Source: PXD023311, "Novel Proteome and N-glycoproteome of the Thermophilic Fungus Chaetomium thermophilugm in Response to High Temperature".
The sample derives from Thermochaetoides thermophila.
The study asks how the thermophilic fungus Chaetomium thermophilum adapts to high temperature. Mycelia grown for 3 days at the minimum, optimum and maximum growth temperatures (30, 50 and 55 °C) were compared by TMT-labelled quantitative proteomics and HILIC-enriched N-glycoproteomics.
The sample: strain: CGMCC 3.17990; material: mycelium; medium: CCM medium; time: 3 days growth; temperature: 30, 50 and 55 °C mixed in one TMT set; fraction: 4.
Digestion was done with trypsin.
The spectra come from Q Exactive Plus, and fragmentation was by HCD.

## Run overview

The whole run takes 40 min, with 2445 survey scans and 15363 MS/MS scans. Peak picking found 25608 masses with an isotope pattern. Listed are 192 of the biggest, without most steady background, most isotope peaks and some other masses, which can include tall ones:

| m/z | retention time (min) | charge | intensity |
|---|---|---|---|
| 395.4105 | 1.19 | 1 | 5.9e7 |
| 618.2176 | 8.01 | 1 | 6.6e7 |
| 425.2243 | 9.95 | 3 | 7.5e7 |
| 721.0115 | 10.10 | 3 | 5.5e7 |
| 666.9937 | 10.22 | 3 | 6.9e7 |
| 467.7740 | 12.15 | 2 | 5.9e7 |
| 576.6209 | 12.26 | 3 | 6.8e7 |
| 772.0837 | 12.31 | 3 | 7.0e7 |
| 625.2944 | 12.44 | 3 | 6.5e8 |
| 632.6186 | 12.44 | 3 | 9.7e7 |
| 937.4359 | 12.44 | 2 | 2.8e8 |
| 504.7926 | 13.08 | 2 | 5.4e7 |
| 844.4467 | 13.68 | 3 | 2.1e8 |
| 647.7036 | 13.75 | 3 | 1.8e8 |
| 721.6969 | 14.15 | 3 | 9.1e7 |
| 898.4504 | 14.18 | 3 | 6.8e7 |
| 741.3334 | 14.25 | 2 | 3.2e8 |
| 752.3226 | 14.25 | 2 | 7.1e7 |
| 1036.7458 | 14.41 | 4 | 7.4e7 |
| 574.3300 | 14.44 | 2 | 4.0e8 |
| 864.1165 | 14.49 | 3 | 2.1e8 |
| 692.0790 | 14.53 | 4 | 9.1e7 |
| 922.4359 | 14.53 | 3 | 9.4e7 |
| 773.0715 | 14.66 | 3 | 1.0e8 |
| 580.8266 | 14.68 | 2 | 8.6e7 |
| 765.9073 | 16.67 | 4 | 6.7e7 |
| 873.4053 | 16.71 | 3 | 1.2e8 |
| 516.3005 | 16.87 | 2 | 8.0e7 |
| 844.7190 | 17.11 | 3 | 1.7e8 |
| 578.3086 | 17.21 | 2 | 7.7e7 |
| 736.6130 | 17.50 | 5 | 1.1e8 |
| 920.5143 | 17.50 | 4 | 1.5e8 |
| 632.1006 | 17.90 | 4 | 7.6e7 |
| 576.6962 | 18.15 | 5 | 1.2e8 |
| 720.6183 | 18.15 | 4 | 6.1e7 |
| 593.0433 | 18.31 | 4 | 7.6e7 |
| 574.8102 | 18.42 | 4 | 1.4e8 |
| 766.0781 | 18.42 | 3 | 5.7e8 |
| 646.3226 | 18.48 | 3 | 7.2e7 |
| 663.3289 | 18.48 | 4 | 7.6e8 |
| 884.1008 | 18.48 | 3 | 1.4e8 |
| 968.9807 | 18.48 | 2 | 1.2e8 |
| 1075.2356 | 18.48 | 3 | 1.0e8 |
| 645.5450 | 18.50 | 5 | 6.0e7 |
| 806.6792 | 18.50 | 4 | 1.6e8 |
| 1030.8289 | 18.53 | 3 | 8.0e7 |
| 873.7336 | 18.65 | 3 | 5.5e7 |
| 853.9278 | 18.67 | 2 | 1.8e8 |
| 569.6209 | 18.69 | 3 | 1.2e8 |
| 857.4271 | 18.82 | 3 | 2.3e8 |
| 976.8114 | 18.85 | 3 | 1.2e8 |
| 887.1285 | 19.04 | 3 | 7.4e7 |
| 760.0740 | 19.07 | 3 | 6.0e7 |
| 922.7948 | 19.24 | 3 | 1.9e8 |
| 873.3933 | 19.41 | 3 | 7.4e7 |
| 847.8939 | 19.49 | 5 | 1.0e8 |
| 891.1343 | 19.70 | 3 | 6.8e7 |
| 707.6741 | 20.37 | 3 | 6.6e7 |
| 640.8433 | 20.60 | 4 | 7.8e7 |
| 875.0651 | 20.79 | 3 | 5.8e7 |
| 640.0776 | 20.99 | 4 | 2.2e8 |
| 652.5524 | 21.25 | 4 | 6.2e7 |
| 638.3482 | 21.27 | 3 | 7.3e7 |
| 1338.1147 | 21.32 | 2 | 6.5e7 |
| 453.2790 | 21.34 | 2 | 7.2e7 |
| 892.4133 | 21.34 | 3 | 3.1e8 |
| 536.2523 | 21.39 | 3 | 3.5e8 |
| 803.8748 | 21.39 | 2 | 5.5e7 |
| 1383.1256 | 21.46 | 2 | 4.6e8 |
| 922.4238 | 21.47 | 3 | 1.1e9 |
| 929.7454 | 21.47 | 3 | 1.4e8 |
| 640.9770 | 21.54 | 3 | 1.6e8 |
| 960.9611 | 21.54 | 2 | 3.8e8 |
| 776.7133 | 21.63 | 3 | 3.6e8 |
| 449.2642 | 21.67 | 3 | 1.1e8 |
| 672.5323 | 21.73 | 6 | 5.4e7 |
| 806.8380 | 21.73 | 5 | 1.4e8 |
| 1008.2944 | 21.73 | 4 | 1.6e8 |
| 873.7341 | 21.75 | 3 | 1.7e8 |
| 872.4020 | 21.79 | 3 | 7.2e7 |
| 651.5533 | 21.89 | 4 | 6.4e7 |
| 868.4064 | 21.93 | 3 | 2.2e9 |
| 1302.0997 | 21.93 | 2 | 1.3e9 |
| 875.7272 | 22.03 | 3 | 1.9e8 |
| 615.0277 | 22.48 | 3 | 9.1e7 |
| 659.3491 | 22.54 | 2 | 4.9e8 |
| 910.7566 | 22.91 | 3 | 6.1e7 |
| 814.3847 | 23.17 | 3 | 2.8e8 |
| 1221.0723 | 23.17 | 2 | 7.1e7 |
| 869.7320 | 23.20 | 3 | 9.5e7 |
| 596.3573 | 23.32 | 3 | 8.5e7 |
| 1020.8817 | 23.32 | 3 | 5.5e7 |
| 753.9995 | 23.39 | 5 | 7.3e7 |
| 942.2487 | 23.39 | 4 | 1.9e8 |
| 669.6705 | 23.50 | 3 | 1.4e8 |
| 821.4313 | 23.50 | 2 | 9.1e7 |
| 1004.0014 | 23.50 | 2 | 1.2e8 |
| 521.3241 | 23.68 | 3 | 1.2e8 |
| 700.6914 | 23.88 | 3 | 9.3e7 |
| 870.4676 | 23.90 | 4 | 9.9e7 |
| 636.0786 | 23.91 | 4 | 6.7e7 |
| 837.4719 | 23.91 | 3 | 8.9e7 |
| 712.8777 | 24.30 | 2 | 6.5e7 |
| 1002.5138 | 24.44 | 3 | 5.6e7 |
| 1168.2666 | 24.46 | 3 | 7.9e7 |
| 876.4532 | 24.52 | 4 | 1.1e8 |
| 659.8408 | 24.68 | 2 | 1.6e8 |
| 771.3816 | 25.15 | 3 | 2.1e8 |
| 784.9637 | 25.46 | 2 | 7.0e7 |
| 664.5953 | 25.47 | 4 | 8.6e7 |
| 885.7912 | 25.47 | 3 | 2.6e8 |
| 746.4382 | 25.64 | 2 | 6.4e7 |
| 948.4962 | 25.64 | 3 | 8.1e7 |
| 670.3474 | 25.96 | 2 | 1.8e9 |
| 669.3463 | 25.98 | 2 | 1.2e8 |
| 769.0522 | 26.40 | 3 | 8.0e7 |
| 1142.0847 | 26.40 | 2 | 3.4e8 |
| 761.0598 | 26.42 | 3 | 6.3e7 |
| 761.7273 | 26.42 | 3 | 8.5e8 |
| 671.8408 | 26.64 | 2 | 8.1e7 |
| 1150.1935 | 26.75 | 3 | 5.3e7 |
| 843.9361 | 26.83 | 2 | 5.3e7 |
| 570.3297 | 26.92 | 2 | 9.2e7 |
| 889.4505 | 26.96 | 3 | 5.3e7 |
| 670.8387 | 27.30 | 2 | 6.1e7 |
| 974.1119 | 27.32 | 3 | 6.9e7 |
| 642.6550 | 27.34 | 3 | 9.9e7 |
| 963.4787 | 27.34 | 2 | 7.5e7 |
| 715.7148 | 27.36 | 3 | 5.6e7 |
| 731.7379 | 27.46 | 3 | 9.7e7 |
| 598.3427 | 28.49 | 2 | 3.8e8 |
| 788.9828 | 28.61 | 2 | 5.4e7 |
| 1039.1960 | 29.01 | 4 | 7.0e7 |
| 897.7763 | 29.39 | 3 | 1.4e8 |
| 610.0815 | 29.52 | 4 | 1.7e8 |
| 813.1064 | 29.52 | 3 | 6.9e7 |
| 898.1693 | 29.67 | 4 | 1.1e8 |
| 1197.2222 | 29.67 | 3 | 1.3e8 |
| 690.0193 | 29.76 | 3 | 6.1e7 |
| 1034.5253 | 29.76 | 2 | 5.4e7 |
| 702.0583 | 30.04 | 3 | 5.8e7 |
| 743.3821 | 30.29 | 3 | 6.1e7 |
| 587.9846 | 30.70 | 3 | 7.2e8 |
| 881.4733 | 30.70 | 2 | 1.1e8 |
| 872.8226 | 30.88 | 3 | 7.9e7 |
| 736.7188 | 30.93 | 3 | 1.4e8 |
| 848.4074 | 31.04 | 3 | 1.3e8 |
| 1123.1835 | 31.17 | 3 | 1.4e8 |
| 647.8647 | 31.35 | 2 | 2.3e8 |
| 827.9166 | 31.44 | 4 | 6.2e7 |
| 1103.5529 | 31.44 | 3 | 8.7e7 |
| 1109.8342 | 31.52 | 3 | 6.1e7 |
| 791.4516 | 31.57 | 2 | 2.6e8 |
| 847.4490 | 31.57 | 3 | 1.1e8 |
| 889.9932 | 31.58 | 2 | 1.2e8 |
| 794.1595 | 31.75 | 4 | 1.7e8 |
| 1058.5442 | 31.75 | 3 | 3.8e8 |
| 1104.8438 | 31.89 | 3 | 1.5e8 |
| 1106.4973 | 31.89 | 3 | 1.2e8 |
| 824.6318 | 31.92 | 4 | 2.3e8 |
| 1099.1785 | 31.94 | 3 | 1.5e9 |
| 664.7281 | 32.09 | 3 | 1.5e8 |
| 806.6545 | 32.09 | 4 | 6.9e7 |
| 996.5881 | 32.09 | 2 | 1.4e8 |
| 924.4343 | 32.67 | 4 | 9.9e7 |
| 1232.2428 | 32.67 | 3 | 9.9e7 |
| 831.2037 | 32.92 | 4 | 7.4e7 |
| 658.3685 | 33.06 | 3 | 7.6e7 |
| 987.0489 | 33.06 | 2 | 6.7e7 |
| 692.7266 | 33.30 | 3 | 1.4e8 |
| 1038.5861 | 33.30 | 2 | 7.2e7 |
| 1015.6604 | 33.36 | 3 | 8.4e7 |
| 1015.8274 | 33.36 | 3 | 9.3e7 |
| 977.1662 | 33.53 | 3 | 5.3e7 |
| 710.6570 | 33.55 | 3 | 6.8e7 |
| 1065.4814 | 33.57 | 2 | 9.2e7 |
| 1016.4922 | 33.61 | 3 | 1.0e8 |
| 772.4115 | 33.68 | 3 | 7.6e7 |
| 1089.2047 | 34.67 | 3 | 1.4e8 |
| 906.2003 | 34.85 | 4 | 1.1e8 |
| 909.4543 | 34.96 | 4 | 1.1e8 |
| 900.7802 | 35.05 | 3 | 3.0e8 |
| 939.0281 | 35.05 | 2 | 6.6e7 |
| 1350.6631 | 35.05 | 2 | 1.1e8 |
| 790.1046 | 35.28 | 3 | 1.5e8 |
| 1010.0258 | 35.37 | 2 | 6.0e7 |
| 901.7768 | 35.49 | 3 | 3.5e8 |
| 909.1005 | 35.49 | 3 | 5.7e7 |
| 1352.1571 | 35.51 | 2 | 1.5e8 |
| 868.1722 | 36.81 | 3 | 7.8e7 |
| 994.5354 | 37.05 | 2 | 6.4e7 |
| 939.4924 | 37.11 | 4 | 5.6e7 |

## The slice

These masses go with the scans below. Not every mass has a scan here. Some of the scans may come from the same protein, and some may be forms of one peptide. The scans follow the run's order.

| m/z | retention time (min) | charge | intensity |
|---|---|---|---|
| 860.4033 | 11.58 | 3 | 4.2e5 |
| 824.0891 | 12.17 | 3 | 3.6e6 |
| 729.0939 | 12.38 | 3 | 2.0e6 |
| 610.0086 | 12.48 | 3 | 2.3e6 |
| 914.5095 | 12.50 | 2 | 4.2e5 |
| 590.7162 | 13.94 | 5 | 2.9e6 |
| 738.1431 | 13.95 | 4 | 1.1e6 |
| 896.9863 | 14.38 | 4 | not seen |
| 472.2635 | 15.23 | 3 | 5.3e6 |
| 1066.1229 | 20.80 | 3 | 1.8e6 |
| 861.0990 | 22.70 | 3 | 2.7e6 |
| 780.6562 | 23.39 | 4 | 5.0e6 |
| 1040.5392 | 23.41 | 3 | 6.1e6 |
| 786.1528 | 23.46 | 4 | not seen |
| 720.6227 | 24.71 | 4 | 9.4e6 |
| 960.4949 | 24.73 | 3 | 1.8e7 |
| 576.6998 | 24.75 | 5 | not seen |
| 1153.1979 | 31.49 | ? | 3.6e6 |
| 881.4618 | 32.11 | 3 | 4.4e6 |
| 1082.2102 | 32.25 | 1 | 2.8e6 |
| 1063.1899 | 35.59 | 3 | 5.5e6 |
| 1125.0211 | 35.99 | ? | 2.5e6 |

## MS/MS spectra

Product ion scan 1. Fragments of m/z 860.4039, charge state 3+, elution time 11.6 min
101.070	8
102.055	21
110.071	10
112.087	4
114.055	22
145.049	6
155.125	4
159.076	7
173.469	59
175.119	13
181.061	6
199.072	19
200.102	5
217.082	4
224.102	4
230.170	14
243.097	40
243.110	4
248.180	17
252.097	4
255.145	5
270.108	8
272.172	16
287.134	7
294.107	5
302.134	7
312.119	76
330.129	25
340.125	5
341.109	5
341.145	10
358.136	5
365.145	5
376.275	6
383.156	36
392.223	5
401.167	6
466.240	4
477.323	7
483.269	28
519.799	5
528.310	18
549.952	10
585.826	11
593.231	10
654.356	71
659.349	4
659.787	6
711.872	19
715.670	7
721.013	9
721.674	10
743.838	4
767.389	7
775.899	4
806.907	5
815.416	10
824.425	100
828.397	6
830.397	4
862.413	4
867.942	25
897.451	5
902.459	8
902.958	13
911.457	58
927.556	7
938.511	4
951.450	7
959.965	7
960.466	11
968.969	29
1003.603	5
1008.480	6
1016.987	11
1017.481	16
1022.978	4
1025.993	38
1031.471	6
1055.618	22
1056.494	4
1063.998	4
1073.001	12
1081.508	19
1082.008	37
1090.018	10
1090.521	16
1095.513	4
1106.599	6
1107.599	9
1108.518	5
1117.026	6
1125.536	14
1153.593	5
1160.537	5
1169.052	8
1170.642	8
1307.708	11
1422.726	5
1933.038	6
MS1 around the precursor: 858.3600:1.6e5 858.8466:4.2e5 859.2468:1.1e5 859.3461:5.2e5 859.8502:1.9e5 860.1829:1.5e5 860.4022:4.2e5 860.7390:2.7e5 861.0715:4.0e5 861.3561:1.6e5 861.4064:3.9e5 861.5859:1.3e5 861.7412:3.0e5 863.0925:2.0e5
Labelled peaks:
| m/z | ion |
|---|---|
| 175.12 | y1 |
| 272.17 | y2 |
| 483.27 | y4 |
| 927.56 | y6 |
| 1055.62 | y7 |
| 528.31 | y7++ |
| 1170.64 | y8 |
| 585.83 | y8++ |
| 1307.71 | y9 |
| 654.36 | y9++ |
| 1422.73 | y10 |
| 711.87 | y10++ |
| 775.90 | y11++ |
| 824.43 | y12++ |
| 867.94 | y13++ |
| 911.46 | y14++ |
| 968.97 | y15++ |
| 1025.99 | y16++ |
| 1090.02 | y17++ |
| 1125.54 | y18++ |
| 1169.05 | y19++ |
| 114.06 | b1 |
| 243.10 | b2 |
| 330.13 | b3 |
| 401.17 | b4 |
| 255.15 | y2-NH3 |
| 466.24 | y4-NH3 |
| 519.80 | y7-NH3++ |
| 767.39 | y11-NH3++ |
| 815.42 | y12-H2O++ |
| 902.46 | y14-H2O++ |
| 959.97 | y15-H2O++ |
| 960.47 | y15-NH3++ |
| 1016.99 | y16-H2O++ |
| 1017.48 | y16-NH3++ |
| 1081.51 | y17-NH3++ |
| 1117.03 | y18-NH3++ |
| 1160.54 | y19-NH3++ |
| 312.12 | b3-H2O |
| 383.16 | b4-H2O |
| 302.13 | a3 |
| 159.08 | SA internal |
| 199.07 | ES-H2O internal |
| 200.10 | AQ internal |
| 217.08 | ES internal |
| 243.11 | QN internal |
| 287.13 | SAQ internal |
| 341.15 | PQD internal |
| 358.14 | QND internal |
| 593.23 | PQDHD internal |
| 101.07 | Q immonium |
| 102.06 | E immonium |
| 110.07 | H immonium |
| 112.09 | R-NH3 immonium |
| 230.17 | whole tag |
| 902.96 | y14-H2O++ 13C |
| 1082.01 | y17-NH3++ 13C |
| 1090.52 | y17++ 13C |
Ranked matches:
1. [+42.0106]-AESAQNDSSPQDHDQSK[+229.1629]PNPR (confidence 0.99)

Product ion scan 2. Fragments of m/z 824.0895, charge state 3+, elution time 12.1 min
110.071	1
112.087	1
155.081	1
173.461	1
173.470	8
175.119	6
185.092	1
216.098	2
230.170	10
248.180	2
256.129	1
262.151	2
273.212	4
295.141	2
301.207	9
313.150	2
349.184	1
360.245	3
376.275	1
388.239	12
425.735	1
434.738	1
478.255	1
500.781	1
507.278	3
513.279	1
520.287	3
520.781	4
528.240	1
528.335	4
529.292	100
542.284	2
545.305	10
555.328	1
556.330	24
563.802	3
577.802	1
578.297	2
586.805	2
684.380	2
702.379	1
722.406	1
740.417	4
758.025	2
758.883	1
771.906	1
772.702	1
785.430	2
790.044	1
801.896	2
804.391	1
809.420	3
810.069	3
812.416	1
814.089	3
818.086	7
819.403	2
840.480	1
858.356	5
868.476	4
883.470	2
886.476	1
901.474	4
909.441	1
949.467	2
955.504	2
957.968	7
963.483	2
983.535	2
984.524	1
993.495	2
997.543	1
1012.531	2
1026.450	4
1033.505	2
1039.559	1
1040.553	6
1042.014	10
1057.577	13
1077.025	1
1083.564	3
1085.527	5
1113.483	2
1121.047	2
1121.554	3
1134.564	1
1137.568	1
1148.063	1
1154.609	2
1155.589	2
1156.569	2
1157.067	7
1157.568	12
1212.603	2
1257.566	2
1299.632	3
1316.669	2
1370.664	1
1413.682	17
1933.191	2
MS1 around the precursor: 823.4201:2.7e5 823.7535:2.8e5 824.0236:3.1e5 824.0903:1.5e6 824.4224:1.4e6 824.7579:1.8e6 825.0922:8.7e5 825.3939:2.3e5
Labelled peaks:
| m/z | ion |
|---|---|
| 175.12 | y1 |
| 262.15 | y2 |
| 349.18 | y3 |
| 545.31 | y5 |
| 500.78 | y9++ |
| 1057.58 | y10 |
| 529.29 | y10++ |
| 586.81 | y11++ |
| 1316.67 | y13 |
| 801.90 | y17++ |
| 909.44 | y19++ |
| 957.97 | y20++ |
| 993.50 | y21++ |
| 1042.01 | y22++ |
| 1085.53 | y23++ |
| 301.21 | b1 |
| 388.24 | b2 |
| 556.33 | b4 |
| 740.42 | b6 |
| 868.48 | b7 |
| 955.50 | b8 |
| 1012.53 | b9 |
| 1083.56 | b10 |
| 1154.61 | b11 |
| 1413.68 | b14 |
| 963.48 | b19++ |
| 684.38 | y6-NH3 |
| 785.43 | y7-NH3 |
| 886.48 | y8-NH3 |
| 983.54 | y9-NH3 |
| 1039.56 | y10-H2O |
| 1040.55 | y10-NH3 |
| 520.29 | y10-H2O++ |
| 520.78 | y10-NH3++ |
| 577.80 | y11-H2O++ |
| 578.30 | y11-NH3++ |
| 1212.60 | y12-NH3 |
| 1299.63 | y13-NH3 |
| 1370.66 | y14-NH3 |
| 1033.51 | y22-NH3++ |
| 1077.03 | y23-NH3++ |
| 722.41 | b6-H2O |
| 1137.57 | b11-NH3 |
| 273.21 | a1 |
| 360.25 | a2 |
| 528.34 | a4 |
| 840.48 | a7 |
| 818.09 | p-H2O+++ |
| 155.08 | GP internal |
| 185.09 | SP internal |
| 216.10 | SQ internal |
| 256.13 | SPA internal |
| 295.14 | PSQ-H2O internal |
| 313.15 | PSQ internal |
| 528.24 | PSQSGA internal |
| 112.09 | R-NH3 immonium |
| 230.17 | whole tag |
Ranked matches:
1. [+229.1629]-ASPAPSQSGAASGN[+0.9840]GPTTRPVSSR (confidence 0.99)

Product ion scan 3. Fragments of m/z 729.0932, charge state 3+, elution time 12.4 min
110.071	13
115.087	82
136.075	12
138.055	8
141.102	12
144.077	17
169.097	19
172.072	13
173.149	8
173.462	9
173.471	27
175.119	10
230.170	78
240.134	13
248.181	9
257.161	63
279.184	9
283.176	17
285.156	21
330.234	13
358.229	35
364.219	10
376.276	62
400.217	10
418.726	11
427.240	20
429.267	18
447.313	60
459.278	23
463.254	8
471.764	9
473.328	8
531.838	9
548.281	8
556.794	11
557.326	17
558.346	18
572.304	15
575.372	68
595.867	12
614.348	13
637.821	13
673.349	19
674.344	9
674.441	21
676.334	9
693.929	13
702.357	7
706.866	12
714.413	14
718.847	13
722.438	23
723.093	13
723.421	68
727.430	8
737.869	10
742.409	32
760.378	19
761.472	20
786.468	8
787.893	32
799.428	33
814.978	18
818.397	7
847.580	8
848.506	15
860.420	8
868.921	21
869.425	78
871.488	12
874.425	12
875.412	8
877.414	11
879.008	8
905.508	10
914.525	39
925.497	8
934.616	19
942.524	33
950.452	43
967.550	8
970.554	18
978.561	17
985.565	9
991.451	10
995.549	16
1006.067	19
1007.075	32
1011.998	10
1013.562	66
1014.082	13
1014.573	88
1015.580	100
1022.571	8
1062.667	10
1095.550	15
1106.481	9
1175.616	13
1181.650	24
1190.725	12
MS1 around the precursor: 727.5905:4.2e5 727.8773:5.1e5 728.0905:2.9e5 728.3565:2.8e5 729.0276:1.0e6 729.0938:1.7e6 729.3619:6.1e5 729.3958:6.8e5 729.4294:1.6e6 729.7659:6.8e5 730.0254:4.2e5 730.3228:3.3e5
Labelled peaks:
| m/z | ion |
|---|---|
| 376.28 | y1 |
| 847.58 | y3 |
| 934.62 | y4 |
| 1062.67 | y5 |
| 531.84 | y5++ |
| 1190.73 | y6 |
| 595.87 | y6++ |
| 693.93 | y8++ |
| 722.44 | y9++ |
| 786.47 | y10++ |
| 814.98 | y11++ |
| 879.01 | y12++ |
| 914.53 | y13++ |
| 358.23 | b1 |
| 429.27 | b2 |
| 557.33 | b3 |
| 614.35 | b4 |
| 742.41 | b5 |
| 799.43 | b6 |
| 995.55 | b8 |
| 905.51 | b13++ |
| 330.23 | a1 |
| 714.41 | a5 |
| 967.55 | a8 |
| 723.09 | p-H2O+++ |
| 723.42 | p-NH3+++ |
| 230.17 | whole tag |
Ranked matches:
1. [+229.1629]-QAQGQGPVQQSNK[+229.1629]K[+229.1629] (confidence 0.99)

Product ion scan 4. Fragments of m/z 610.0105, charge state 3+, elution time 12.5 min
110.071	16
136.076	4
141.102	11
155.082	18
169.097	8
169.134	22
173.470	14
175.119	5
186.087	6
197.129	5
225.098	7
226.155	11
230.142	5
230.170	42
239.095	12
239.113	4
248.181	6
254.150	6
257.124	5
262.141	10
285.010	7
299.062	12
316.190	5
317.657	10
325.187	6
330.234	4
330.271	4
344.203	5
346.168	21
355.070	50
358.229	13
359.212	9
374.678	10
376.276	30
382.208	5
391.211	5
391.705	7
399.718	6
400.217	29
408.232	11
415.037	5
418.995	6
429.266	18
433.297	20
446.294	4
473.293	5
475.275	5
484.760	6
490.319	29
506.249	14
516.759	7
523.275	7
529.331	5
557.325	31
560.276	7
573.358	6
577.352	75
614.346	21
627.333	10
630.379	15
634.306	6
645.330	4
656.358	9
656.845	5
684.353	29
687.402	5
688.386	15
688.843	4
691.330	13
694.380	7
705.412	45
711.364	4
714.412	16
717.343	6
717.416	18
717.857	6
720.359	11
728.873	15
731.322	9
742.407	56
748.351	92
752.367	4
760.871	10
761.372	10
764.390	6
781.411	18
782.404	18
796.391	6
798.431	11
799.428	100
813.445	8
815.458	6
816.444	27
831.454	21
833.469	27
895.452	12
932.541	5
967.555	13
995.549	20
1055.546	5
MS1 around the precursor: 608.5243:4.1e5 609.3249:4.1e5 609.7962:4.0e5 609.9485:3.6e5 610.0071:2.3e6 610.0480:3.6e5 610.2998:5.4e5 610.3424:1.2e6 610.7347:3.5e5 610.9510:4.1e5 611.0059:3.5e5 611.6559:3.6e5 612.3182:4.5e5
Relative to scan 3, this peptide measures about 357.25 Da lighter. The peaks in common include scan 3's b1, b2, b3, b4, b5, b6, b8 and y1. Moved by the same mass: that scan's y3 to 490.32 (y2 here), y5 to 705.41 (y4 here), y6 to 833.47 (y5 here).
Labelled peaks:
| m/z | ion |
|---|---|
| 376.28 | y1 |
| 490.32 | y2 |
| 577.35 | y3 |
| 705.41 | y4 |
| 833.47 | y5 |
| 932.54 | y6 |
| 358.23 | b1 |
| 429.27 | b2 |
| 557.33 | b3 |
| 614.35 | b4 |
| 742.41 | b5 |
| 799.43 | b6 |
| 995.55 | b8 |
| 473.29 | y2-NH3 |
| 687.40 | y4-H2O |
| 688.39 | y4-NH3 |
| 344.20 | y4-H2O++ |
| 815.46 | y5-H2O |
| 816.44 | y5-NH3 |
| 408.23 | y5-H2O++ |
| 781.41 | b6-H2O |
| 782.40 | b6-NH3 |
| 330.23 | a1 |
| 529.33 | a3 |
| 714.41 | a5 |
| 967.56 | a8 |
| 155.08 | GP internal |
| 169.13 | PV-CO internal |
| 186.09 | QG internal |
| 197.13 | PV internal |
| 254.15 | GPV internal |
| 257.12 | QQ internal |
| 325.19 | PVQ internal |
| 382.21 | QGPV internal |
| 230.17 | whole tag |
Ranked matches:
1. [+229.1629]-QAQGQGPVQQSNK[+229.1629] (confidence 0.99)

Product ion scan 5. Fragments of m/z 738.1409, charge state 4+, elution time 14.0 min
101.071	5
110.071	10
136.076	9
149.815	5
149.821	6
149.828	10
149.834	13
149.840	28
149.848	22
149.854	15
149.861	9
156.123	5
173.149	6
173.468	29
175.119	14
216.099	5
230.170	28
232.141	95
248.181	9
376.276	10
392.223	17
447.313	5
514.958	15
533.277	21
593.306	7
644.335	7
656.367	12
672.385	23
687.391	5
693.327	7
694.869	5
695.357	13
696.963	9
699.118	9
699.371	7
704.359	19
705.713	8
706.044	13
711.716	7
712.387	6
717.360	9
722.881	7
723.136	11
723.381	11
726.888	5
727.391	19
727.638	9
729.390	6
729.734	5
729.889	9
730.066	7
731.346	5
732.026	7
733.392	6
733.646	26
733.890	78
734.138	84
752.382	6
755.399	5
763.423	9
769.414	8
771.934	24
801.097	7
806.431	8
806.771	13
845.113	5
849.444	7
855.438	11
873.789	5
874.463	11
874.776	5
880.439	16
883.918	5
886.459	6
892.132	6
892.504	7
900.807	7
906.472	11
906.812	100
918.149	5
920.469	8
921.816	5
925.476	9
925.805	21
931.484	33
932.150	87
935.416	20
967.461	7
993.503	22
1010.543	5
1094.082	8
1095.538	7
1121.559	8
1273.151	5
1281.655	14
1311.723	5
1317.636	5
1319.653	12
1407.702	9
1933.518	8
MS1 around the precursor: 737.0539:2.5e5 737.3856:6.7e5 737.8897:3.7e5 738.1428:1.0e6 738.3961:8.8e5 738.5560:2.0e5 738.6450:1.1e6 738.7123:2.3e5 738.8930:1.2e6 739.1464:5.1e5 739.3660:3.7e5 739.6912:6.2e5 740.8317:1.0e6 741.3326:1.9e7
Labelled peaks:
| m/z | ion |
|---|---|
| 175.12 | y1 |
| 232.14 | y2 |
| 644.34 | y6 |
| 593.31 | y11++ |
| 771.93 | y12++ |
| 514.96 | y12+++ |
| 672.39 | y14+++ |
| 729.73 | y16+++ |
| 806.43 | y18+++ |
| 873.79 | y20+++ |
| 533.28 | b3 |
| 935.42 | b7 |
| 1407.70 | b9 |
| 704.36 | b9++ |
| 769.41 | b15+++ |
| 906.81 | b19+++ |
| 763.42 | y12-NH3++ |
| 695.36 | b9-H2O++ |
| 874.46 | b10-NH3++ |
| 733.65 | p-H2O++++ |
| 733.89 | p-NH3++++ |
| 230.17 | whole tag |
| 730.07 | y16+++ 13C |
| 734.14 | p-NH3++++ 13C |
| 806.77 | y18+++ 13C |
Ranked matches:
1. [+229.1629]-TSDTEGDK[+229.1629]DK[+229.1629]PSSNRPSLDGR (confidence 0.90)

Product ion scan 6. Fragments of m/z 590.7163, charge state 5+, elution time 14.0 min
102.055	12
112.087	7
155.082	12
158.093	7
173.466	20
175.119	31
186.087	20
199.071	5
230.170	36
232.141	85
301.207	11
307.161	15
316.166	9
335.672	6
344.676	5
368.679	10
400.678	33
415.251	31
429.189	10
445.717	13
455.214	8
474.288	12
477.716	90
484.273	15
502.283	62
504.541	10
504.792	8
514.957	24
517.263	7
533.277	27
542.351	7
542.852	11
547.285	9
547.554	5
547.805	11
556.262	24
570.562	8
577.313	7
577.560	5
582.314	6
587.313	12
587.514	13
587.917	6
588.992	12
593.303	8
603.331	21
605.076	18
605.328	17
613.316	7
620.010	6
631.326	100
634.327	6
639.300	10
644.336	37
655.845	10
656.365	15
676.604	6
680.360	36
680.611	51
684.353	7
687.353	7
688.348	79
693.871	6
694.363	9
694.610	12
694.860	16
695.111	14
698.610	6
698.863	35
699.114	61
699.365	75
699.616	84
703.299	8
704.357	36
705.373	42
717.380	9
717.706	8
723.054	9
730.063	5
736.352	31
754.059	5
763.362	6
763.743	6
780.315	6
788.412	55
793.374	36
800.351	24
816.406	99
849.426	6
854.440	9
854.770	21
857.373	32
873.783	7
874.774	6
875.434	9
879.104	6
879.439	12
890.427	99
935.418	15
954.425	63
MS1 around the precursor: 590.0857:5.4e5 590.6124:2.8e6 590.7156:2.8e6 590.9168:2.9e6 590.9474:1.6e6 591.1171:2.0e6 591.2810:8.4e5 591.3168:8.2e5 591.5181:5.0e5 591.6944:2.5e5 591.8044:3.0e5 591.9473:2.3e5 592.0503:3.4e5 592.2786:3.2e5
The same neutral mass as scan 5, in a different charge state and at about the same time. The peaks in common include that scan's b7, b9++, y1, y2, y6, y11++, y12+++ and y20+++.
Labelled peaks:
| m/z | ion |
|---|---|
| 175.12 | y1 |
| 232.14 | y2 |
| 547.29 | y5 |
| 644.34 | y6 |
| 593.30 | y11++ |
| 514.96 | y12+++ |
| 873.78 | y20+++ |
| 533.28 | b3 |
| 634.33 | b4 |
| 763.36 | b5 |
| 935.42 | b7 |
| 704.36 | b9++ |
| 588.99 | b10+++ |
| 717.38 | b14+++ |
| 158.09 | y1-NH3 |
| 587.31 | p-NH3^5 |
| 102.06 | E immonium |
| 112.09 | R-NH3 immonium |
| 230.17 | whole tag |
| 587.51 | p-NH3^5 13C |
Ranked matches:
1. [+229.1629]-TSDTEGDK[+229.1629]DK[+229.1629]PSSNRPSLDGR (confidence 0.99)

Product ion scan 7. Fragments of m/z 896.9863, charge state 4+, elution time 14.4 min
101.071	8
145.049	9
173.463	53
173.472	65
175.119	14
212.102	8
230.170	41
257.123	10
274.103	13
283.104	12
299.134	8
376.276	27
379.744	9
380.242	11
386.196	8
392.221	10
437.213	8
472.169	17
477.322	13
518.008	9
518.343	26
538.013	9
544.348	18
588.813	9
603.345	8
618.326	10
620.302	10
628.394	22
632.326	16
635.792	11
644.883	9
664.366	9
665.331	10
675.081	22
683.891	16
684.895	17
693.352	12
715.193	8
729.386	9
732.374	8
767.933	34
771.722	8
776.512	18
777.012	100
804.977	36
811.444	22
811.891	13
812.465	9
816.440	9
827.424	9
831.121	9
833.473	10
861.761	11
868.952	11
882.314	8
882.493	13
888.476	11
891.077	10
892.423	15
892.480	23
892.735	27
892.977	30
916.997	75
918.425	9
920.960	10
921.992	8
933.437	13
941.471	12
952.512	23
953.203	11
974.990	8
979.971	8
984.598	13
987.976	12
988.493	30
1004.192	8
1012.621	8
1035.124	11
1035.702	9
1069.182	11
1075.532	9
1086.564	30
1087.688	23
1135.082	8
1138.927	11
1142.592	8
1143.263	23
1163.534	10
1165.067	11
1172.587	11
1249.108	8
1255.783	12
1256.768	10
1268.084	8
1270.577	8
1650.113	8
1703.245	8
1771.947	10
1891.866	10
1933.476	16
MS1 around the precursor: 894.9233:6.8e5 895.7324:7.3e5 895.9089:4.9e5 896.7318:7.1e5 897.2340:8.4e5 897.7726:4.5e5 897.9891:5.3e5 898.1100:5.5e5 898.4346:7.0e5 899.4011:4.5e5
Labelled peaks:
| m/z | ion |
|---|---|
| 376.28 | y1 |
| 1087.69 | y6 |
| 544.35 | y6++ |
| 1255.78 | y8 |
| 628.39 | y8++ |
| 804.98 | y11++ |
| 675.08 | y13+++ |
| 732.37 | b5 |
| 988.49 | b15++ |
| 1165.07 | b18++ |
| 979.97 | b15-NH3++ |
| 892.48 | p-NH3++++ |
| 101.07 | Q immonium |
| 230.17 | whole tag |
| 892.74 | p-NH3++++ 13C |
Ranked matches:
1. [+229.1629]-SENATGEASNQQDGK[+229.1629]PQQPAPAGEK[+229.1629]K[+229.1629] selected as M+1 (confidence 0.90)

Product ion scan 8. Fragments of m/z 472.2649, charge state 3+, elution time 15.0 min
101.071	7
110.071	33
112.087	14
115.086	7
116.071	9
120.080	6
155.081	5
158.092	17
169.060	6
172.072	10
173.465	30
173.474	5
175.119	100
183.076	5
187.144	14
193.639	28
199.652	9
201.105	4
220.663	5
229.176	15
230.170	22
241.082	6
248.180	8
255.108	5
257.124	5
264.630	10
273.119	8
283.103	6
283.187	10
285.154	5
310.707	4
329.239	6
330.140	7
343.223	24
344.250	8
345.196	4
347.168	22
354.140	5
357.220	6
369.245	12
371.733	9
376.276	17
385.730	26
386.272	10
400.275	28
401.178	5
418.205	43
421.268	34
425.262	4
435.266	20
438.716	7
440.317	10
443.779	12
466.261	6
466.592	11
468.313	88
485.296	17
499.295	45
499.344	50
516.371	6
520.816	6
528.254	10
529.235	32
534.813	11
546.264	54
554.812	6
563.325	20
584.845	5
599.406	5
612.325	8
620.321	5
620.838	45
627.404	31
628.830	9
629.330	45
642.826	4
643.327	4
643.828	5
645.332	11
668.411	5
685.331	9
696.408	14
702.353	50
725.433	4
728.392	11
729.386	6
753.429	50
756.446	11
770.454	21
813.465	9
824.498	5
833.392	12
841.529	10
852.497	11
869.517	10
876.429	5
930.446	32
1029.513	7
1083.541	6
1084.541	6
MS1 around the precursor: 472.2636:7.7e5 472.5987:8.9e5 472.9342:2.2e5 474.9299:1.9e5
Labelled peaks:
| m/z | ion |
|---|---|
| 175.12 | y1 |
| 347.17 | y3 |
| 418.21 | y4 |
| 546.26 | y5 |
| 645.33 | y6 |
| 702.35 | y7 |
| 833.39 | y8 |
| 930.45 | y9 |
| 1029.51 | y10 |
| 386.27 | b1 |
| 193.64 | b1++ |
| 357.22 | b4++ |
| 770.45 | b5 |
| 385.73 | b5++ |
| 869.52 | b6 |
| 435.27 | b6++ |
| 499.30 | b7++ |
| 534.81 | b8++ |
| 563.33 | b9++ |
| 620.84 | b10++ |
| 158.09 | y1-NH3 |
| 273.12 | y2-NH3 |
| 330.14 | y3-NH3 |
| 401.18 | y4-NH3 |
| 528.25 | y5-H2O |
| 529.24 | y5-NH3 |
| 264.63 | y5-H2O++ |
| 685.33 | y7-NH3 |
| 468.31 | b2-NH3 |
| 283.19 | b3-NH3++ |
| 696.41 | b4-NH3 |
| 753.43 | b5-NH3 |
| 852.50 | b6-NH3 |
| 554.81 | b9-NH3++ |
| 612.33 | b10-NH3++ |
| 841.53 | a6 |
| 466.26 | p-H2O+++ |
| 466.59 | p-NH3+++ |
| 257.12 | QAG internal |
| 285.15 | GVQ internal |
| 101.07 | Q immonium |
| 112.09 | R-NH3 immonium |
| 230.17 | whole tag |
Ranked matches:
1. [+229.1629]-RVPMGVQAGDR (confidence 0.99)

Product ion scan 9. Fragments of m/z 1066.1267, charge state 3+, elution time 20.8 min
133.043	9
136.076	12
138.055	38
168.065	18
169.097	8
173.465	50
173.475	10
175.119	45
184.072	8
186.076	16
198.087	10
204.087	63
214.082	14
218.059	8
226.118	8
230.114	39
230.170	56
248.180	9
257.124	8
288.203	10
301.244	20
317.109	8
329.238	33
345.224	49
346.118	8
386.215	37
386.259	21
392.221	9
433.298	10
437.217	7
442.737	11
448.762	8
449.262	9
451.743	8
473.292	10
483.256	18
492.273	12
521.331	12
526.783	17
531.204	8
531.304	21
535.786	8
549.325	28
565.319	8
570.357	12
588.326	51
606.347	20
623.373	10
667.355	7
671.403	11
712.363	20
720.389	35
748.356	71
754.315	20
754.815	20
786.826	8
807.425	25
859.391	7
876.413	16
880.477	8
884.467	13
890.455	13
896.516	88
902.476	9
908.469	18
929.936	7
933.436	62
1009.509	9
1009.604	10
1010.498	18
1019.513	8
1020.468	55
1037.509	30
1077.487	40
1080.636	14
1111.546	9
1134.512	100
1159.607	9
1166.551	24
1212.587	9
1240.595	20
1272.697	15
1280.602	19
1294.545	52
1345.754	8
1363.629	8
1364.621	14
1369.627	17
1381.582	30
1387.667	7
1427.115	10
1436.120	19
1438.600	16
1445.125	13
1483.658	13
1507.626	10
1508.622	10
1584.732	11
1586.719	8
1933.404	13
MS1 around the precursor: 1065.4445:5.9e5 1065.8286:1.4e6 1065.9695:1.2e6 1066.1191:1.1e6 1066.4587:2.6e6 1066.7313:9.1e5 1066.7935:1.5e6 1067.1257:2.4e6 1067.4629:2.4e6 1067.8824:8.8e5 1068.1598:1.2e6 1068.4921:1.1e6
Labelled peaks: nothing assigned
Ranked matches: no peptide assigned

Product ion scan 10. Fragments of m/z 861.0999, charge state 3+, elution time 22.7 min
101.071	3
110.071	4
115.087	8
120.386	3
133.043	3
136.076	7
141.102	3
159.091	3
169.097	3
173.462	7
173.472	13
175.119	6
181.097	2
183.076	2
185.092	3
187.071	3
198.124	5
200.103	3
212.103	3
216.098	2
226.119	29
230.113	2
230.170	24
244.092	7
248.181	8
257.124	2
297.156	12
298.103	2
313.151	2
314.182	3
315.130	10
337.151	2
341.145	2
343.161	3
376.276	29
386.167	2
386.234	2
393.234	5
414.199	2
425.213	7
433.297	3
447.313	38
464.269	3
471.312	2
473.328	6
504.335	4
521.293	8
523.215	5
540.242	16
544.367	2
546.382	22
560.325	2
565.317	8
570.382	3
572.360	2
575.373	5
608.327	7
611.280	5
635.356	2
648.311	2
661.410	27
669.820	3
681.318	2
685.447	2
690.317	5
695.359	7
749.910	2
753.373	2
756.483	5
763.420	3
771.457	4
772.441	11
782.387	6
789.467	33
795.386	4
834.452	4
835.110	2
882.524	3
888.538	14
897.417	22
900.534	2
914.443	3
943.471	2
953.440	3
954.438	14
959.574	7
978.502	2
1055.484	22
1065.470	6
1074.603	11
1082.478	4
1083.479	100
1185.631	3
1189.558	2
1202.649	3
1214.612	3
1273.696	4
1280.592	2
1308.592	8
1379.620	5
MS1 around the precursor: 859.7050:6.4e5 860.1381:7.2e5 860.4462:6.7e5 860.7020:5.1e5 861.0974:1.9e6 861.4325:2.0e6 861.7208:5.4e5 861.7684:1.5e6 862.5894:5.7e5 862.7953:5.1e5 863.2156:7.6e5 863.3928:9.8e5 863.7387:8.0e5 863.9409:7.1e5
Labelled peaks:
| m/z | ion |
|---|---|
| 376.28 | y1 |
| 447.31 | y2 |
| 546.38 | y3 |
| 661.41 | y4 |
| 789.47 | y5 |
| 888.54 | y6 |
| 959.57 | y7 |
| 1074.60 | y8 |
| 1202.65 | y9 |
| 1273.70 | y10 |
| 749.91 | y12++ |
| 393.23 | b1 |
| 521.29 | b2 |
| 608.33 | b3 |
| 695.36 | b4 |
| 782.39 | b5 |
| 897.42 | b6 |
| 954.44 | b7 |
| 1083.48 | b8 |
| 1308.59 | b10 |
| 1379.62 | b11 |
| 771.46 | y5-H2O |
| 772.44 | y5-NH3 |
| 386.23 | y5-H2O++ |
| 1185.63 | y9-NH3 |
| 1065.47 | b8-H2O |
| 1055.48 | a8 |
| 1280.59 | a10 |
| 187.07 | GE internal |
| 198.12 | PQ-CO internal |
| 200.10 | QA internal |
| 216.10 | QS internal |
| 226.12 | PQ internal |
| 244.09 | QD internal |
| 297.16 | PQA internal |
| 315.13 | AQD internal |
| 343.16 | VQD internal |
| 386.17 | AQDA internal |
| 414.20 | QDAV internal |
| 425.21 | PQAQ internal |
| 540.24 | PQAQD internal |
| 611.28 | PQAQDA internal |
| 101.07 | Q immonium |
| 136.08 | Y immonium |
| 230.17 | whole tag |
Ranked matches:
1. [+229.1629]-YQSSSDGEPQAQDAVQDVAK[+229.1629] (confidence 0.99)

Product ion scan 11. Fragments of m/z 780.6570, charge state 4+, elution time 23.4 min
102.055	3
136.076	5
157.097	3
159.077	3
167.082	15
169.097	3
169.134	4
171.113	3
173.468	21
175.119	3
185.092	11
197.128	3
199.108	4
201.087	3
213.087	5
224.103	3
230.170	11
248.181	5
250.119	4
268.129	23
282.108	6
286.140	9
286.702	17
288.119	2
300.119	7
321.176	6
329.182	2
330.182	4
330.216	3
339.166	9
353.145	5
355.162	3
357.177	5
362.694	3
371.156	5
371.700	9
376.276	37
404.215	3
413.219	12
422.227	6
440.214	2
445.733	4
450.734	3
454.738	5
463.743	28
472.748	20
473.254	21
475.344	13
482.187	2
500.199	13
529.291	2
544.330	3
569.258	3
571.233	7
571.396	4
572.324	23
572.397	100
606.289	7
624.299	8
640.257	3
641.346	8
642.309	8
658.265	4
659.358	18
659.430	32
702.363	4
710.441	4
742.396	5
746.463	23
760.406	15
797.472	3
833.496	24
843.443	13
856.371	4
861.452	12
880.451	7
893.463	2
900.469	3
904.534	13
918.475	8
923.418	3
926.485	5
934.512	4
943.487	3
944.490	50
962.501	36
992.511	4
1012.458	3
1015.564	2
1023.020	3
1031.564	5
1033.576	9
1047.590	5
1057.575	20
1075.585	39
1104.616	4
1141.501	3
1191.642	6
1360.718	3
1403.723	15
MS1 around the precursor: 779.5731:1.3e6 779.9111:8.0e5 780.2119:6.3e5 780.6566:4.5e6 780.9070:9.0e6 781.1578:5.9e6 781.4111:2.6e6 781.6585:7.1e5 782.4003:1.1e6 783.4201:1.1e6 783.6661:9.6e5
Labelled peaks:
| m/z | ion |
|---|---|
| 376.28 | y1 |
| 475.34 | y2 |
| 572.40 | y3 |
| 286.70 | y3++ |
| 659.43 | y4 |
| 330.22 | y4++ |
| 746.46 | y5 |
| 833.50 | y6 |
| 904.53 | y7 |
| 1033.58 | y8 |
| 1104.62 | y9 |
| 1191.64 | y10 |
| 1403.72 | y12 |
| 702.36 | y12++ |
| 880.45 | y16++ |
| 1023.02 | y19++ |
| 473.25 | b2 |
| 572.32 | b3 |
| 659.36 | b4 |
| 760.41 | b5 |
| 861.45 | b6 |
| 962.50 | b7 |
| 1075.59 | b8 |
| 1360.72 | b11 |
| 1015.56 | y8-H2O |
| 641.35 | b4-H2O |
| 742.40 | b5-H2O |
| 843.44 | b6-H2O |
| 944.49 | b7-H2O |
| 1057.58 | b8-H2O |
| 544.33 | a3 |
| 934.51 | a7 |
| 1047.59 | a8 |
| 157.10 | PS-CO internal |
| 159.08 | SA internal |
| 167.08 | PS-H2O internal |
| 169.10 | AP internal |
| 169.13 | PV-CO internal |
| 171.11 | TP-CO internal |
| 185.09 | PS internal |
| 197.13 | PV internal |
| 199.11 | TP internal |
| 201.09 | AE internal |
| 213.09 | PD internal |
| 268.13 | PST-H2O internal |
| 282.11 | PDS-H2O internal |
| 286.14 | PST internal |
| 288.12 | SAE internal |
| 300.12 | PDS internal |
| 357.18 | PTSA internal |
| 371.16 | SAPD internal |
| 500.20 | PDSAE internal |
| 569.26 | PTSAPD internal |
| 571.23 | PDSAEA internal |
| 102.06 | E immonium |
| 230.17 | whole tag |
Ranked matches:
1. [+229.1629]-DQVSTTTLPSTPTSAPDSAEASSSPVK[+229.1629] (confidence 0.99)

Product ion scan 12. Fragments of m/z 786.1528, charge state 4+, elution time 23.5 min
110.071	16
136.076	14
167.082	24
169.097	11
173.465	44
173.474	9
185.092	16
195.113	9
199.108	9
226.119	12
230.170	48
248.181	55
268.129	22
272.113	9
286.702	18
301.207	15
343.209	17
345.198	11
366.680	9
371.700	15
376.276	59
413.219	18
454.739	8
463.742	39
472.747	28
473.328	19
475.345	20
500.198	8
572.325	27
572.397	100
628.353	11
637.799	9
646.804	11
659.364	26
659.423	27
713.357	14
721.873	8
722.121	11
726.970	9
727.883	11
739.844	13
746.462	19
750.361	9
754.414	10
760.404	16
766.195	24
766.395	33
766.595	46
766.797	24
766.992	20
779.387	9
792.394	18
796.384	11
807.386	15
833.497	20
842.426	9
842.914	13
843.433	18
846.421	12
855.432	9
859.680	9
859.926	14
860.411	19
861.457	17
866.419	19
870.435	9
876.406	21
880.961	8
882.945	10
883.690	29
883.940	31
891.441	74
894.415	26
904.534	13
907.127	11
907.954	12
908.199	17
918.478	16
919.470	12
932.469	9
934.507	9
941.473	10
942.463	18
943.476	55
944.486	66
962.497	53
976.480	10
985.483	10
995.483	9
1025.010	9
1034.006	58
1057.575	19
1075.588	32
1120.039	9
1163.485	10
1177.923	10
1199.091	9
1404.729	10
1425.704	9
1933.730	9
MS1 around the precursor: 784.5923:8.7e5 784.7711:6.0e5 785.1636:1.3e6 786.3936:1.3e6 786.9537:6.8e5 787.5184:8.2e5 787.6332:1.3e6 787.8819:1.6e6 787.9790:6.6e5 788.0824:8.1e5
Against scan 11, the neutral mass is about 21.98 Da heavier. The peaks in common include that scan's y1, y2, y3, y3++, y4, y5, y6 and y7. Moved by the same mass, divided by the ion's charge: that scan's y12 to 1425.70, y12++ to 713.36, y16++ to 891.44, y19++ to 1034.01.
Labelled peaks:
| m/z | ion |
|---|---|
| 376.28 | y1 |
| 475.35 | y2 |
| 572.40 | y3 |
| 286.70 | y3++ |
| 659.42 | y4 |
| 746.46 | y5 |
| 833.50 | y6 |
| 904.53 | y7 |
| 1425.70 | y12 |
| 713.36 | y12++ |
| 792.39 | y14++ |
| 842.91 | y15++ |
| 891.44 | y16++ |
| 985.48 | y18++ |
| 1034.01 | y19++ |
| 345.20 | b1 |
| 572.33 | b3 |
| 659.36 | b4 |
| 760.40 | b5 |
| 861.46 | b6 |
| 962.50 | b7 |
| 1075.59 | b8 |
| 976.48 | y18-H2O++ |
| 1025.01 | y19-H2O++ |
| 843.43 | b6-H2O |
| 944.49 | b7-H2O |
| 1057.58 | b8-H2O |
| 934.51 | a7 |
| 230.17 | whole tag |
Ranked matches:
1. [+229.1629]-DQVSTTTLPSTPTSAPDSAEASSSPVK[+229.1629] plus a sodium ion in place of a proton (+21.982 Da), site not determined (confidence 0.90)

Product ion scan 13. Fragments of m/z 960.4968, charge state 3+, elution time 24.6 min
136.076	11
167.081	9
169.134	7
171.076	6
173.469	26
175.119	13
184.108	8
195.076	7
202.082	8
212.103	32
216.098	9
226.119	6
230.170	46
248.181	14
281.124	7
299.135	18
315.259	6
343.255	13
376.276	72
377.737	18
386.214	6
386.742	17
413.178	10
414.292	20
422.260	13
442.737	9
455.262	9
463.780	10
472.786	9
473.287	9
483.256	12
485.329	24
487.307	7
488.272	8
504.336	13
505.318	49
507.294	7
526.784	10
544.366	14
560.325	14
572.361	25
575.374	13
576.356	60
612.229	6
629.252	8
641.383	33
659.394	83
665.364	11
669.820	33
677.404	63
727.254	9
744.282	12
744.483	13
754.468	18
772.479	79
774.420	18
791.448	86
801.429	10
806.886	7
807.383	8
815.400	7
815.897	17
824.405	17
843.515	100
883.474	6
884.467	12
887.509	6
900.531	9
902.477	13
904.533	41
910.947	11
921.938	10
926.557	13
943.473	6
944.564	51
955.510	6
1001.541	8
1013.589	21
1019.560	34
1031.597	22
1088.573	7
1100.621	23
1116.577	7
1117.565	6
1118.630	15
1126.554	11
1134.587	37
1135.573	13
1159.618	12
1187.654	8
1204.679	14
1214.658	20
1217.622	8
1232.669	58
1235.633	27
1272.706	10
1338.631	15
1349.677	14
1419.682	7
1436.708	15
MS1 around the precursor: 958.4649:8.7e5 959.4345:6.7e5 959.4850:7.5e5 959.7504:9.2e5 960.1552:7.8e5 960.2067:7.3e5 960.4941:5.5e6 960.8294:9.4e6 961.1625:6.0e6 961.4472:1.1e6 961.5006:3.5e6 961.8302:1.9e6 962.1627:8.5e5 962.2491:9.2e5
Labelled peaks:
| m/z | ion |
|---|---|
| 376.28 | y1 |
| 505.32 | y2 |
| 576.36 | y3 |
| 677.40 | y4 |
| 791.45 | y5 |
| 904.53 | y6 |
| 1019.56 | y7 |
| 1134.59 | y8 |
| 1235.63 | y9 |
| 1349.68 | y10 |
| 1436.71 | y11 |
| 824.41 | y13++ |
| 343.26 | b1 |
| 414.29 | b2 |
| 485.33 | b3 |
| 572.36 | b4 |
| 659.39 | b5 |
| 772.48 | b6 |
| 843.52 | b7 |
| 944.56 | b8 |
| 1031.60 | b9 |
| 1118.63 | b10 |
| 1232.67 | b11 |
| 487.31 | y2-H2O |
| 774.42 | y5-NH3 |
| 887.51 | y6-NH3 |
| 1001.54 | y7-H2O |
| 1116.58 | y8-H2O |
| 1117.57 | y8-NH3 |
| 1217.62 | y9-H2O |
| 1419.68 | y11-NH3 |
| 815.40 | y13-H2O++ |
| 815.90 | y13-NH3++ |
| 641.38 | b5-H2O |
| 754.47 | b6-H2O |
| 926.56 | b8-H2O |
| 1013.59 | b9-H2O |
| 1100.62 | b10-H2O |
| 1214.66 | b11-H2O |
| 315.26 | a1 |
| 544.37 | a4 |
| 744.48 | a6 |
| 1204.68 | a11 |
| 184.11 | NP-CO internal |
| 202.08 | SN internal |
| 212.10 | NP internal |
| 216.10 | NT internal |
| 281.12 | SNP-H2O internal |
| 299.14 | SNP internal |
| 413.18 | SNPN internal |
| 629.25 | PNSNTD internal |
| 230.17 | whole tag |
Ranked matches:
1. [+229.1629]-LAASSLATSSNPNSNTDDLNTAEK[+229.1629] (confidence 0.99)

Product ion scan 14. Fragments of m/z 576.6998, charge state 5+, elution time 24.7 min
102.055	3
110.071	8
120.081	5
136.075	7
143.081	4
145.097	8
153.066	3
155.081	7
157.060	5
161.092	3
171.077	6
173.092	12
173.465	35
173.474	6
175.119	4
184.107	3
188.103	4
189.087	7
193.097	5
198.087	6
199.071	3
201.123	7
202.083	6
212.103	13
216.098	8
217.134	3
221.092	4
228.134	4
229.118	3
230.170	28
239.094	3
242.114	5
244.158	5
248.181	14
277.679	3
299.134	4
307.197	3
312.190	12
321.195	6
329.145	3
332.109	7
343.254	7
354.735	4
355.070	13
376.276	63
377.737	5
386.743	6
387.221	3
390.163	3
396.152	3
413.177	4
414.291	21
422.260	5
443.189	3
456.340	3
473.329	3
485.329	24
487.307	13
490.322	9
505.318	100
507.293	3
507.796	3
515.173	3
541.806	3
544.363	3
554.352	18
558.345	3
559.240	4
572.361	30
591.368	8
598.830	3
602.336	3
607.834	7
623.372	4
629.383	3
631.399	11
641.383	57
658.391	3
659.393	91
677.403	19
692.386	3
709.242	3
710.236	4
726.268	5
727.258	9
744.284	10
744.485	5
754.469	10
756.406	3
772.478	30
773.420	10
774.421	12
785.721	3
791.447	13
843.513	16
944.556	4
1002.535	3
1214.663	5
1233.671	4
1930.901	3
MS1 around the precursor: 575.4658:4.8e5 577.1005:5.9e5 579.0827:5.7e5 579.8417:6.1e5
The same neutral mass as scan 13, at another charge and at about the same time. Shared peaks include that scan's b5, b6, b7, b8, y1, y2, y4 and y5.
Labelled peaks:
| m/z | ion |
|---|---|
| 376.28 | y1 |
| 505.32 | y2 |
| 677.40 | y4 |
| 791.45 | y5 |
| 343.25 | b1 |
| 414.29 | b2 |
| 485.33 | b3 |
| 572.36 | b4 |
| 659.39 | b5 |
| 772.48 | b6 |
| 843.51 | b7 |
| 944.56 | b8 |
| 487.31 | y2-H2O |
| 244.16 | y2-H2O++ |
| 558.35 | y3-H2O |
| 774.42 | y5-NH3 |
| 387.22 | y5-H2O++ |
| 1002.54 | y7-NH3 |
| 554.35 | b4-H2O |
| 641.38 | b5-H2O |
| 754.47 | b6-H2O |
| 1214.66 | b11-H2O |
| 544.36 | a4 |
| 631.40 | a5 |
| 744.49 | a6 |
| 143.08 | AA internal |
| 145.10 | AT-CO internal |
| 155.08 | AT-H2O internal |
| 161.09 | TS-CO internal |
| 171.08 | TS-H2O internal |
| 173.09 | AT internal |
| 184.11 | NP-CO internal |
| 188.10 | NT-CO internal |
| 189.09 | TS internal |
| 198.09 | NT-H2O internal |
| 201.12 | SL internal |
| 202.08 | SN internal |
| 212.10 | NP internal |
| 216.10 | NT internal |
| 228.13 | LN internal |
| 229.12 | DL internal |
| 299.13 | SNP internal |
| 332.11 | TDD internal |
| 390.16 | TSSN internal |
| 413.18 | SNPN internal |
| 102.06 | E immonium |
| 230.17 | whole tag |
Ranked matches:
1. [+229.1629]-LAASSLATSSNPNSNTDDLNTAEK[+229.1629] (confidence 0.99)

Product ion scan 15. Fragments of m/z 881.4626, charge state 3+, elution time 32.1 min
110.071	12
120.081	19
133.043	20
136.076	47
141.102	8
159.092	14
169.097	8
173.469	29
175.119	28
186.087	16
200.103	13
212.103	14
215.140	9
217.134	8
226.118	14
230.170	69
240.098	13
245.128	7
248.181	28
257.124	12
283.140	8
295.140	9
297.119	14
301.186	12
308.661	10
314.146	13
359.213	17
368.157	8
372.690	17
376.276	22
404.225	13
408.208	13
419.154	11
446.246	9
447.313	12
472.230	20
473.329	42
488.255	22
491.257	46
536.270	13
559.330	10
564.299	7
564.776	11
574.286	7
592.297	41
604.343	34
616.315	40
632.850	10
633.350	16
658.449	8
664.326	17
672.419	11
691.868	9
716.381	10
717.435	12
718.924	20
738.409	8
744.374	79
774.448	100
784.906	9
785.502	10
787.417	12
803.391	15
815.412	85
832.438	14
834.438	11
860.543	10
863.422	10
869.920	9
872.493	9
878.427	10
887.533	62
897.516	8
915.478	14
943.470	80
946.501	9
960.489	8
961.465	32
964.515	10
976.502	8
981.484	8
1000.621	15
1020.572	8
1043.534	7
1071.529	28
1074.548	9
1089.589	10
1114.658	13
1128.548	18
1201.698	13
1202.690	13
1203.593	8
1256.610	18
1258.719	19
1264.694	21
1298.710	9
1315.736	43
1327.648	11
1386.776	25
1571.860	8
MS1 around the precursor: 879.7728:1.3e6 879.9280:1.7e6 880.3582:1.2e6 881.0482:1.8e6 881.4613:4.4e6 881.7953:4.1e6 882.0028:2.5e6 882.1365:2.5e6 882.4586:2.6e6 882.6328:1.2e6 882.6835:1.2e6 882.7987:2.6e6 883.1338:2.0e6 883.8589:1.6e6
Labelled peaks:
| m/z | ion |
|---|---|
| 175.12 | y1 |
| 404.23 | y4 |
| 491.26 | y5 |
| 604.34 | y6 |
| 774.45 | y8 |
| 887.53 | y9 |
| 1000.62 | y10 |
| 1114.66 | y11 |
| 1201.70 | y12 |
| 1258.72 | y13 |
| 1315.74 | y14 |
| 1386.78 | y15 |
| 1571.86 | y17 |
| 359.21 | b1 |
| 488.26 | b2 |
| 616.32 | b3 |
| 744.37 | b4 |
| 815.41 | b5 |
| 943.47 | b6 |
| 1071.53 | b7 |
| 1128.55 | b8 |
| 1256.61 | b9 |
| 1327.65 | b10 |
| 1298.71 | y14-NH3 |
| 716.38 | a4 |
| 787.42 | a5 |
| 915.48 | a6 |
| 1043.53 | a7 |
| 186.09 | QG internal |
| 200.10 | QA internal |
| 257.12 | QQ internal |
| 314.15 | QQG internal |
| 230.17 | whole tag |
Ranked matches:
1. [+229.1629]-EEQQAQQGQAGGSNLLGLISGTAR (confidence 0.99)

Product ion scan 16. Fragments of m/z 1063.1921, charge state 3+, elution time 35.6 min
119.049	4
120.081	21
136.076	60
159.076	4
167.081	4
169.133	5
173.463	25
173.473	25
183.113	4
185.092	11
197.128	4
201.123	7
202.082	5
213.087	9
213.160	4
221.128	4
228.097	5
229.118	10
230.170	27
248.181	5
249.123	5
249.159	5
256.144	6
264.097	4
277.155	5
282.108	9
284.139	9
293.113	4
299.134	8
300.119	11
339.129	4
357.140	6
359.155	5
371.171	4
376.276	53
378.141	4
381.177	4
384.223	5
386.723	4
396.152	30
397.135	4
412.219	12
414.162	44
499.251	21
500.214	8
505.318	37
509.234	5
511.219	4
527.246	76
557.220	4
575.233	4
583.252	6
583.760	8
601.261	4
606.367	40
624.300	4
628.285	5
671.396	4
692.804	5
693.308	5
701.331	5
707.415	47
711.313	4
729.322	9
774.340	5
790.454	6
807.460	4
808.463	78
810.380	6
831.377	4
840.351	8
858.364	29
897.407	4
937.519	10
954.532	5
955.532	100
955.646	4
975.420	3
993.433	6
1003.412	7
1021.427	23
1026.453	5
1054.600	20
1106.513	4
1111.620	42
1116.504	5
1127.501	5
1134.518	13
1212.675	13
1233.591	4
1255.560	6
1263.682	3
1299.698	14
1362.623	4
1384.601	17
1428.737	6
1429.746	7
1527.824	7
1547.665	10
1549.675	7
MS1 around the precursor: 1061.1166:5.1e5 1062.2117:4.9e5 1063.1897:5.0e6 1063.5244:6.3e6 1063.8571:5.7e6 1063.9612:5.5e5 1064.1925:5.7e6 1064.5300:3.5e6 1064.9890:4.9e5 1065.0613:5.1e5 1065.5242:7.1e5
Labelled peaks:
| m/z | ion |
|---|---|
| 376.28 | y1 |
| 505.32 | y2 |
| 606.37 | y3 |
| 707.42 | y4 |
| 808.46 | y5 |
| 955.53 | y6 |
| 1054.60 | y7 |
| 1111.62 | y8 |
| 1212.68 | y9 |
| 1299.70 | y10 |
| 1428.74 | y11 |
| 1527.82 | y12 |
| 213.09 | b2 |
| 300.12 | b3 |
| 414.16 | b4 |
| 527.25 | b5 |
| 624.30 | b6 |
| 810.38 | b7 |
| 897.41 | b8 |
| 1026.45 | b9 |
| 1127.50 | b10 |
| 1255.56 | b12 |
| 1384.60 | b13 |
| 1547.67 | b14 |
| 790.45 | y5-H2O |
| 937.52 | y6-H2O |
| 282.11 | b3-H2O |
| 396.15 | b4-H2O |
| 397.14 | b4-NH3 |
| 509.23 | b5-H2O |
| 185.09 | a2 |
| 499.25 | a5 |
| 159.08 | TG internal |
| 201.12 | VE-CO internal |
| 202.08 | SN internal |
| 213.16 | IV internal |
| 221.13 | FT-CO internal |
| 229.12 | VE internal |
| 249.12 | FT internal |
| 249.16 | YI-CO internal |
| 256.14 | PW-CO internal |
| 277.16 | YI internal |
| 284.14 | PW internal |
| 293.11 | EY internal |
| 299.13 | PSN internal |
| 359.16 | ETGA internal |
| 371.17 | PWS internal |
| 412.22 | PSNI internal |
| 500.21 | PWSE internal |
| 601.26 | PWSET internal |
| 120.08 | F immonium |
| 136.08 | Y immonium |
| 230.17 | whole tag |
| 1429.75 | y11 13C |
Ranked matches:
1. DPSNIPWSETGAEYIVESTGVFTTTEK[+229.1629] (confidence 0.99)

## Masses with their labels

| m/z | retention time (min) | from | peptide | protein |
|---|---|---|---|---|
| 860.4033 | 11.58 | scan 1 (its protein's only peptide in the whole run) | [+42.0106]-AESAQNDSSPQDHDQSK[+229.1629]PNPR | Uncharacterized protein (G0S742) (rests on one peptide) |
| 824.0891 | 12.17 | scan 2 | [+229.1629]-ASPAPSQSGAASGN[+0.9840]GPTTRPVSSR | Chromatin modification-related protein (G0RYH9) |
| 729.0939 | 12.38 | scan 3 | [+229.1629]-QAQGQGPVQQSNK[+229.1629]K[+229.1629] | Exosome complex exonuclease rrp6-like protein (G0S289) |
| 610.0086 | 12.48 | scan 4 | [+229.1629]-QAQGQGPVQQSNK[+229.1629] | Exosome complex exonuclease rrp6-like protein (G0S289) |
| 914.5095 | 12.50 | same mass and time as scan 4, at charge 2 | [+229.1629]-QAQGQGPVQQSNK[+229.1629] | Exosome complex exonuclease rrp6-like protein (G0S289) |
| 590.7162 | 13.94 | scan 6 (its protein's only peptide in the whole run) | [+229.1629]-TSDTEGDK[+229.1629]DK[+229.1629]PSSNRPSLDGR | Putative lipid-binding protein (G0SC68) (rests on one peptide) |
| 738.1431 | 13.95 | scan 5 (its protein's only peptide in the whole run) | [+229.1629]-TSDTEGDK[+229.1629]DK[+229.1629]PSSNRPSLDGR | Putative lipid-binding protein (G0SC68) (rests on one peptide) |
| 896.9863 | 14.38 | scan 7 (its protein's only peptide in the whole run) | [+229.1629]-SENATGEASNQQDGK[+229.1629]PQQPAPAGEK[+229.1629]K[+229.1629] selected as M+1 | non-specific serine/threonine protein kinase (G0S4L2) (rests on one peptide) |
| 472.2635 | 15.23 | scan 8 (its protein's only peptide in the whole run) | [+229.1629]-RVPMGVQAGDR | Putative mitochondrial 10 kDa heat shock protein (G0S4L1) (rests on one peptide) |
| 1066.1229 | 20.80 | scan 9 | unassigned | - |
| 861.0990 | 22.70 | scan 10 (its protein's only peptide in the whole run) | [+229.1629]-YQSSSDGEPQAQDAVQDVAK[+229.1629] | Major facilitator superfamily (MFS) profile domain-containing protein (G0SAI7) (rests on one peptide) |
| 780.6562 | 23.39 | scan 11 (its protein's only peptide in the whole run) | [+229.1629]-DQVSTTTLPSTPTSAPDSAEASSSPVK[+229.1629] | Uncharacterized protein (G0S371) (rests on one peptide) |
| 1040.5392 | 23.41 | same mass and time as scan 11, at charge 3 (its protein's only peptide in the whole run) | [+229.1629]-DQVSTTTLPSTPTSAPDSAEASSSPVK[+229.1629] | Uncharacterized protein (G0S371) (rests on one peptide) |
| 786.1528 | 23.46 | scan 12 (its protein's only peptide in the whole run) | [+229.1629]-DQVSTTTLPSTPTSAPDSAEASSSPVK[+229.1629], carrying a sodium ion in place of a proton (+21.982 Da) at an undetermined site | Uncharacterized protein (G0S371) (rests on one peptide) |
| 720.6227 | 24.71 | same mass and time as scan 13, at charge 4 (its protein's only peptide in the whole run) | [+229.1629]-LAASSLATSSNPNSNTDDLNTAEK[+229.1629] | GST N-terminal domain-containing protein (G0SDI5) (rests on one peptide) |
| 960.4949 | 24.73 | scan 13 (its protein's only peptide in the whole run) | [+229.1629]-LAASSLATSSNPNSNTDDLNTAEK[+229.1629] | GST N-terminal domain-containing protein (G0SDI5) (rests on one peptide) |
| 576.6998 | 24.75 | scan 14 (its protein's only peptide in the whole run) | [+229.1629]-LAASSLATSSNPNSNTDDLNTAEK[+229.1629] | GST N-terminal domain-containing protein (G0SDI5) (rests on one peptide) |
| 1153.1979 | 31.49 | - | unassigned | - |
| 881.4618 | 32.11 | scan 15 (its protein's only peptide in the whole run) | [+229.1629]-EEQQAQQGQAGGSNLLGLISGTAR | VPS9 domain-containing protein (G0SFG5) (rests on one peptide) |
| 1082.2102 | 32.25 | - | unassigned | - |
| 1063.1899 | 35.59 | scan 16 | DPSNIPWSETGAEYIVESTGVFTTTEK[+229.1629] | Glyceraldehyde-3-phosphate dehydrogenase (G0RXZ8) |
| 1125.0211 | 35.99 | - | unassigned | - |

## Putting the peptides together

- Scans 3 and 4: 2 peptides of Exosome complex exonuclease rrp6-like protein (CTHT_0016380, G0S289, Chaetomium thermophilum). These scans cover residues 769-782 of its 859 residues.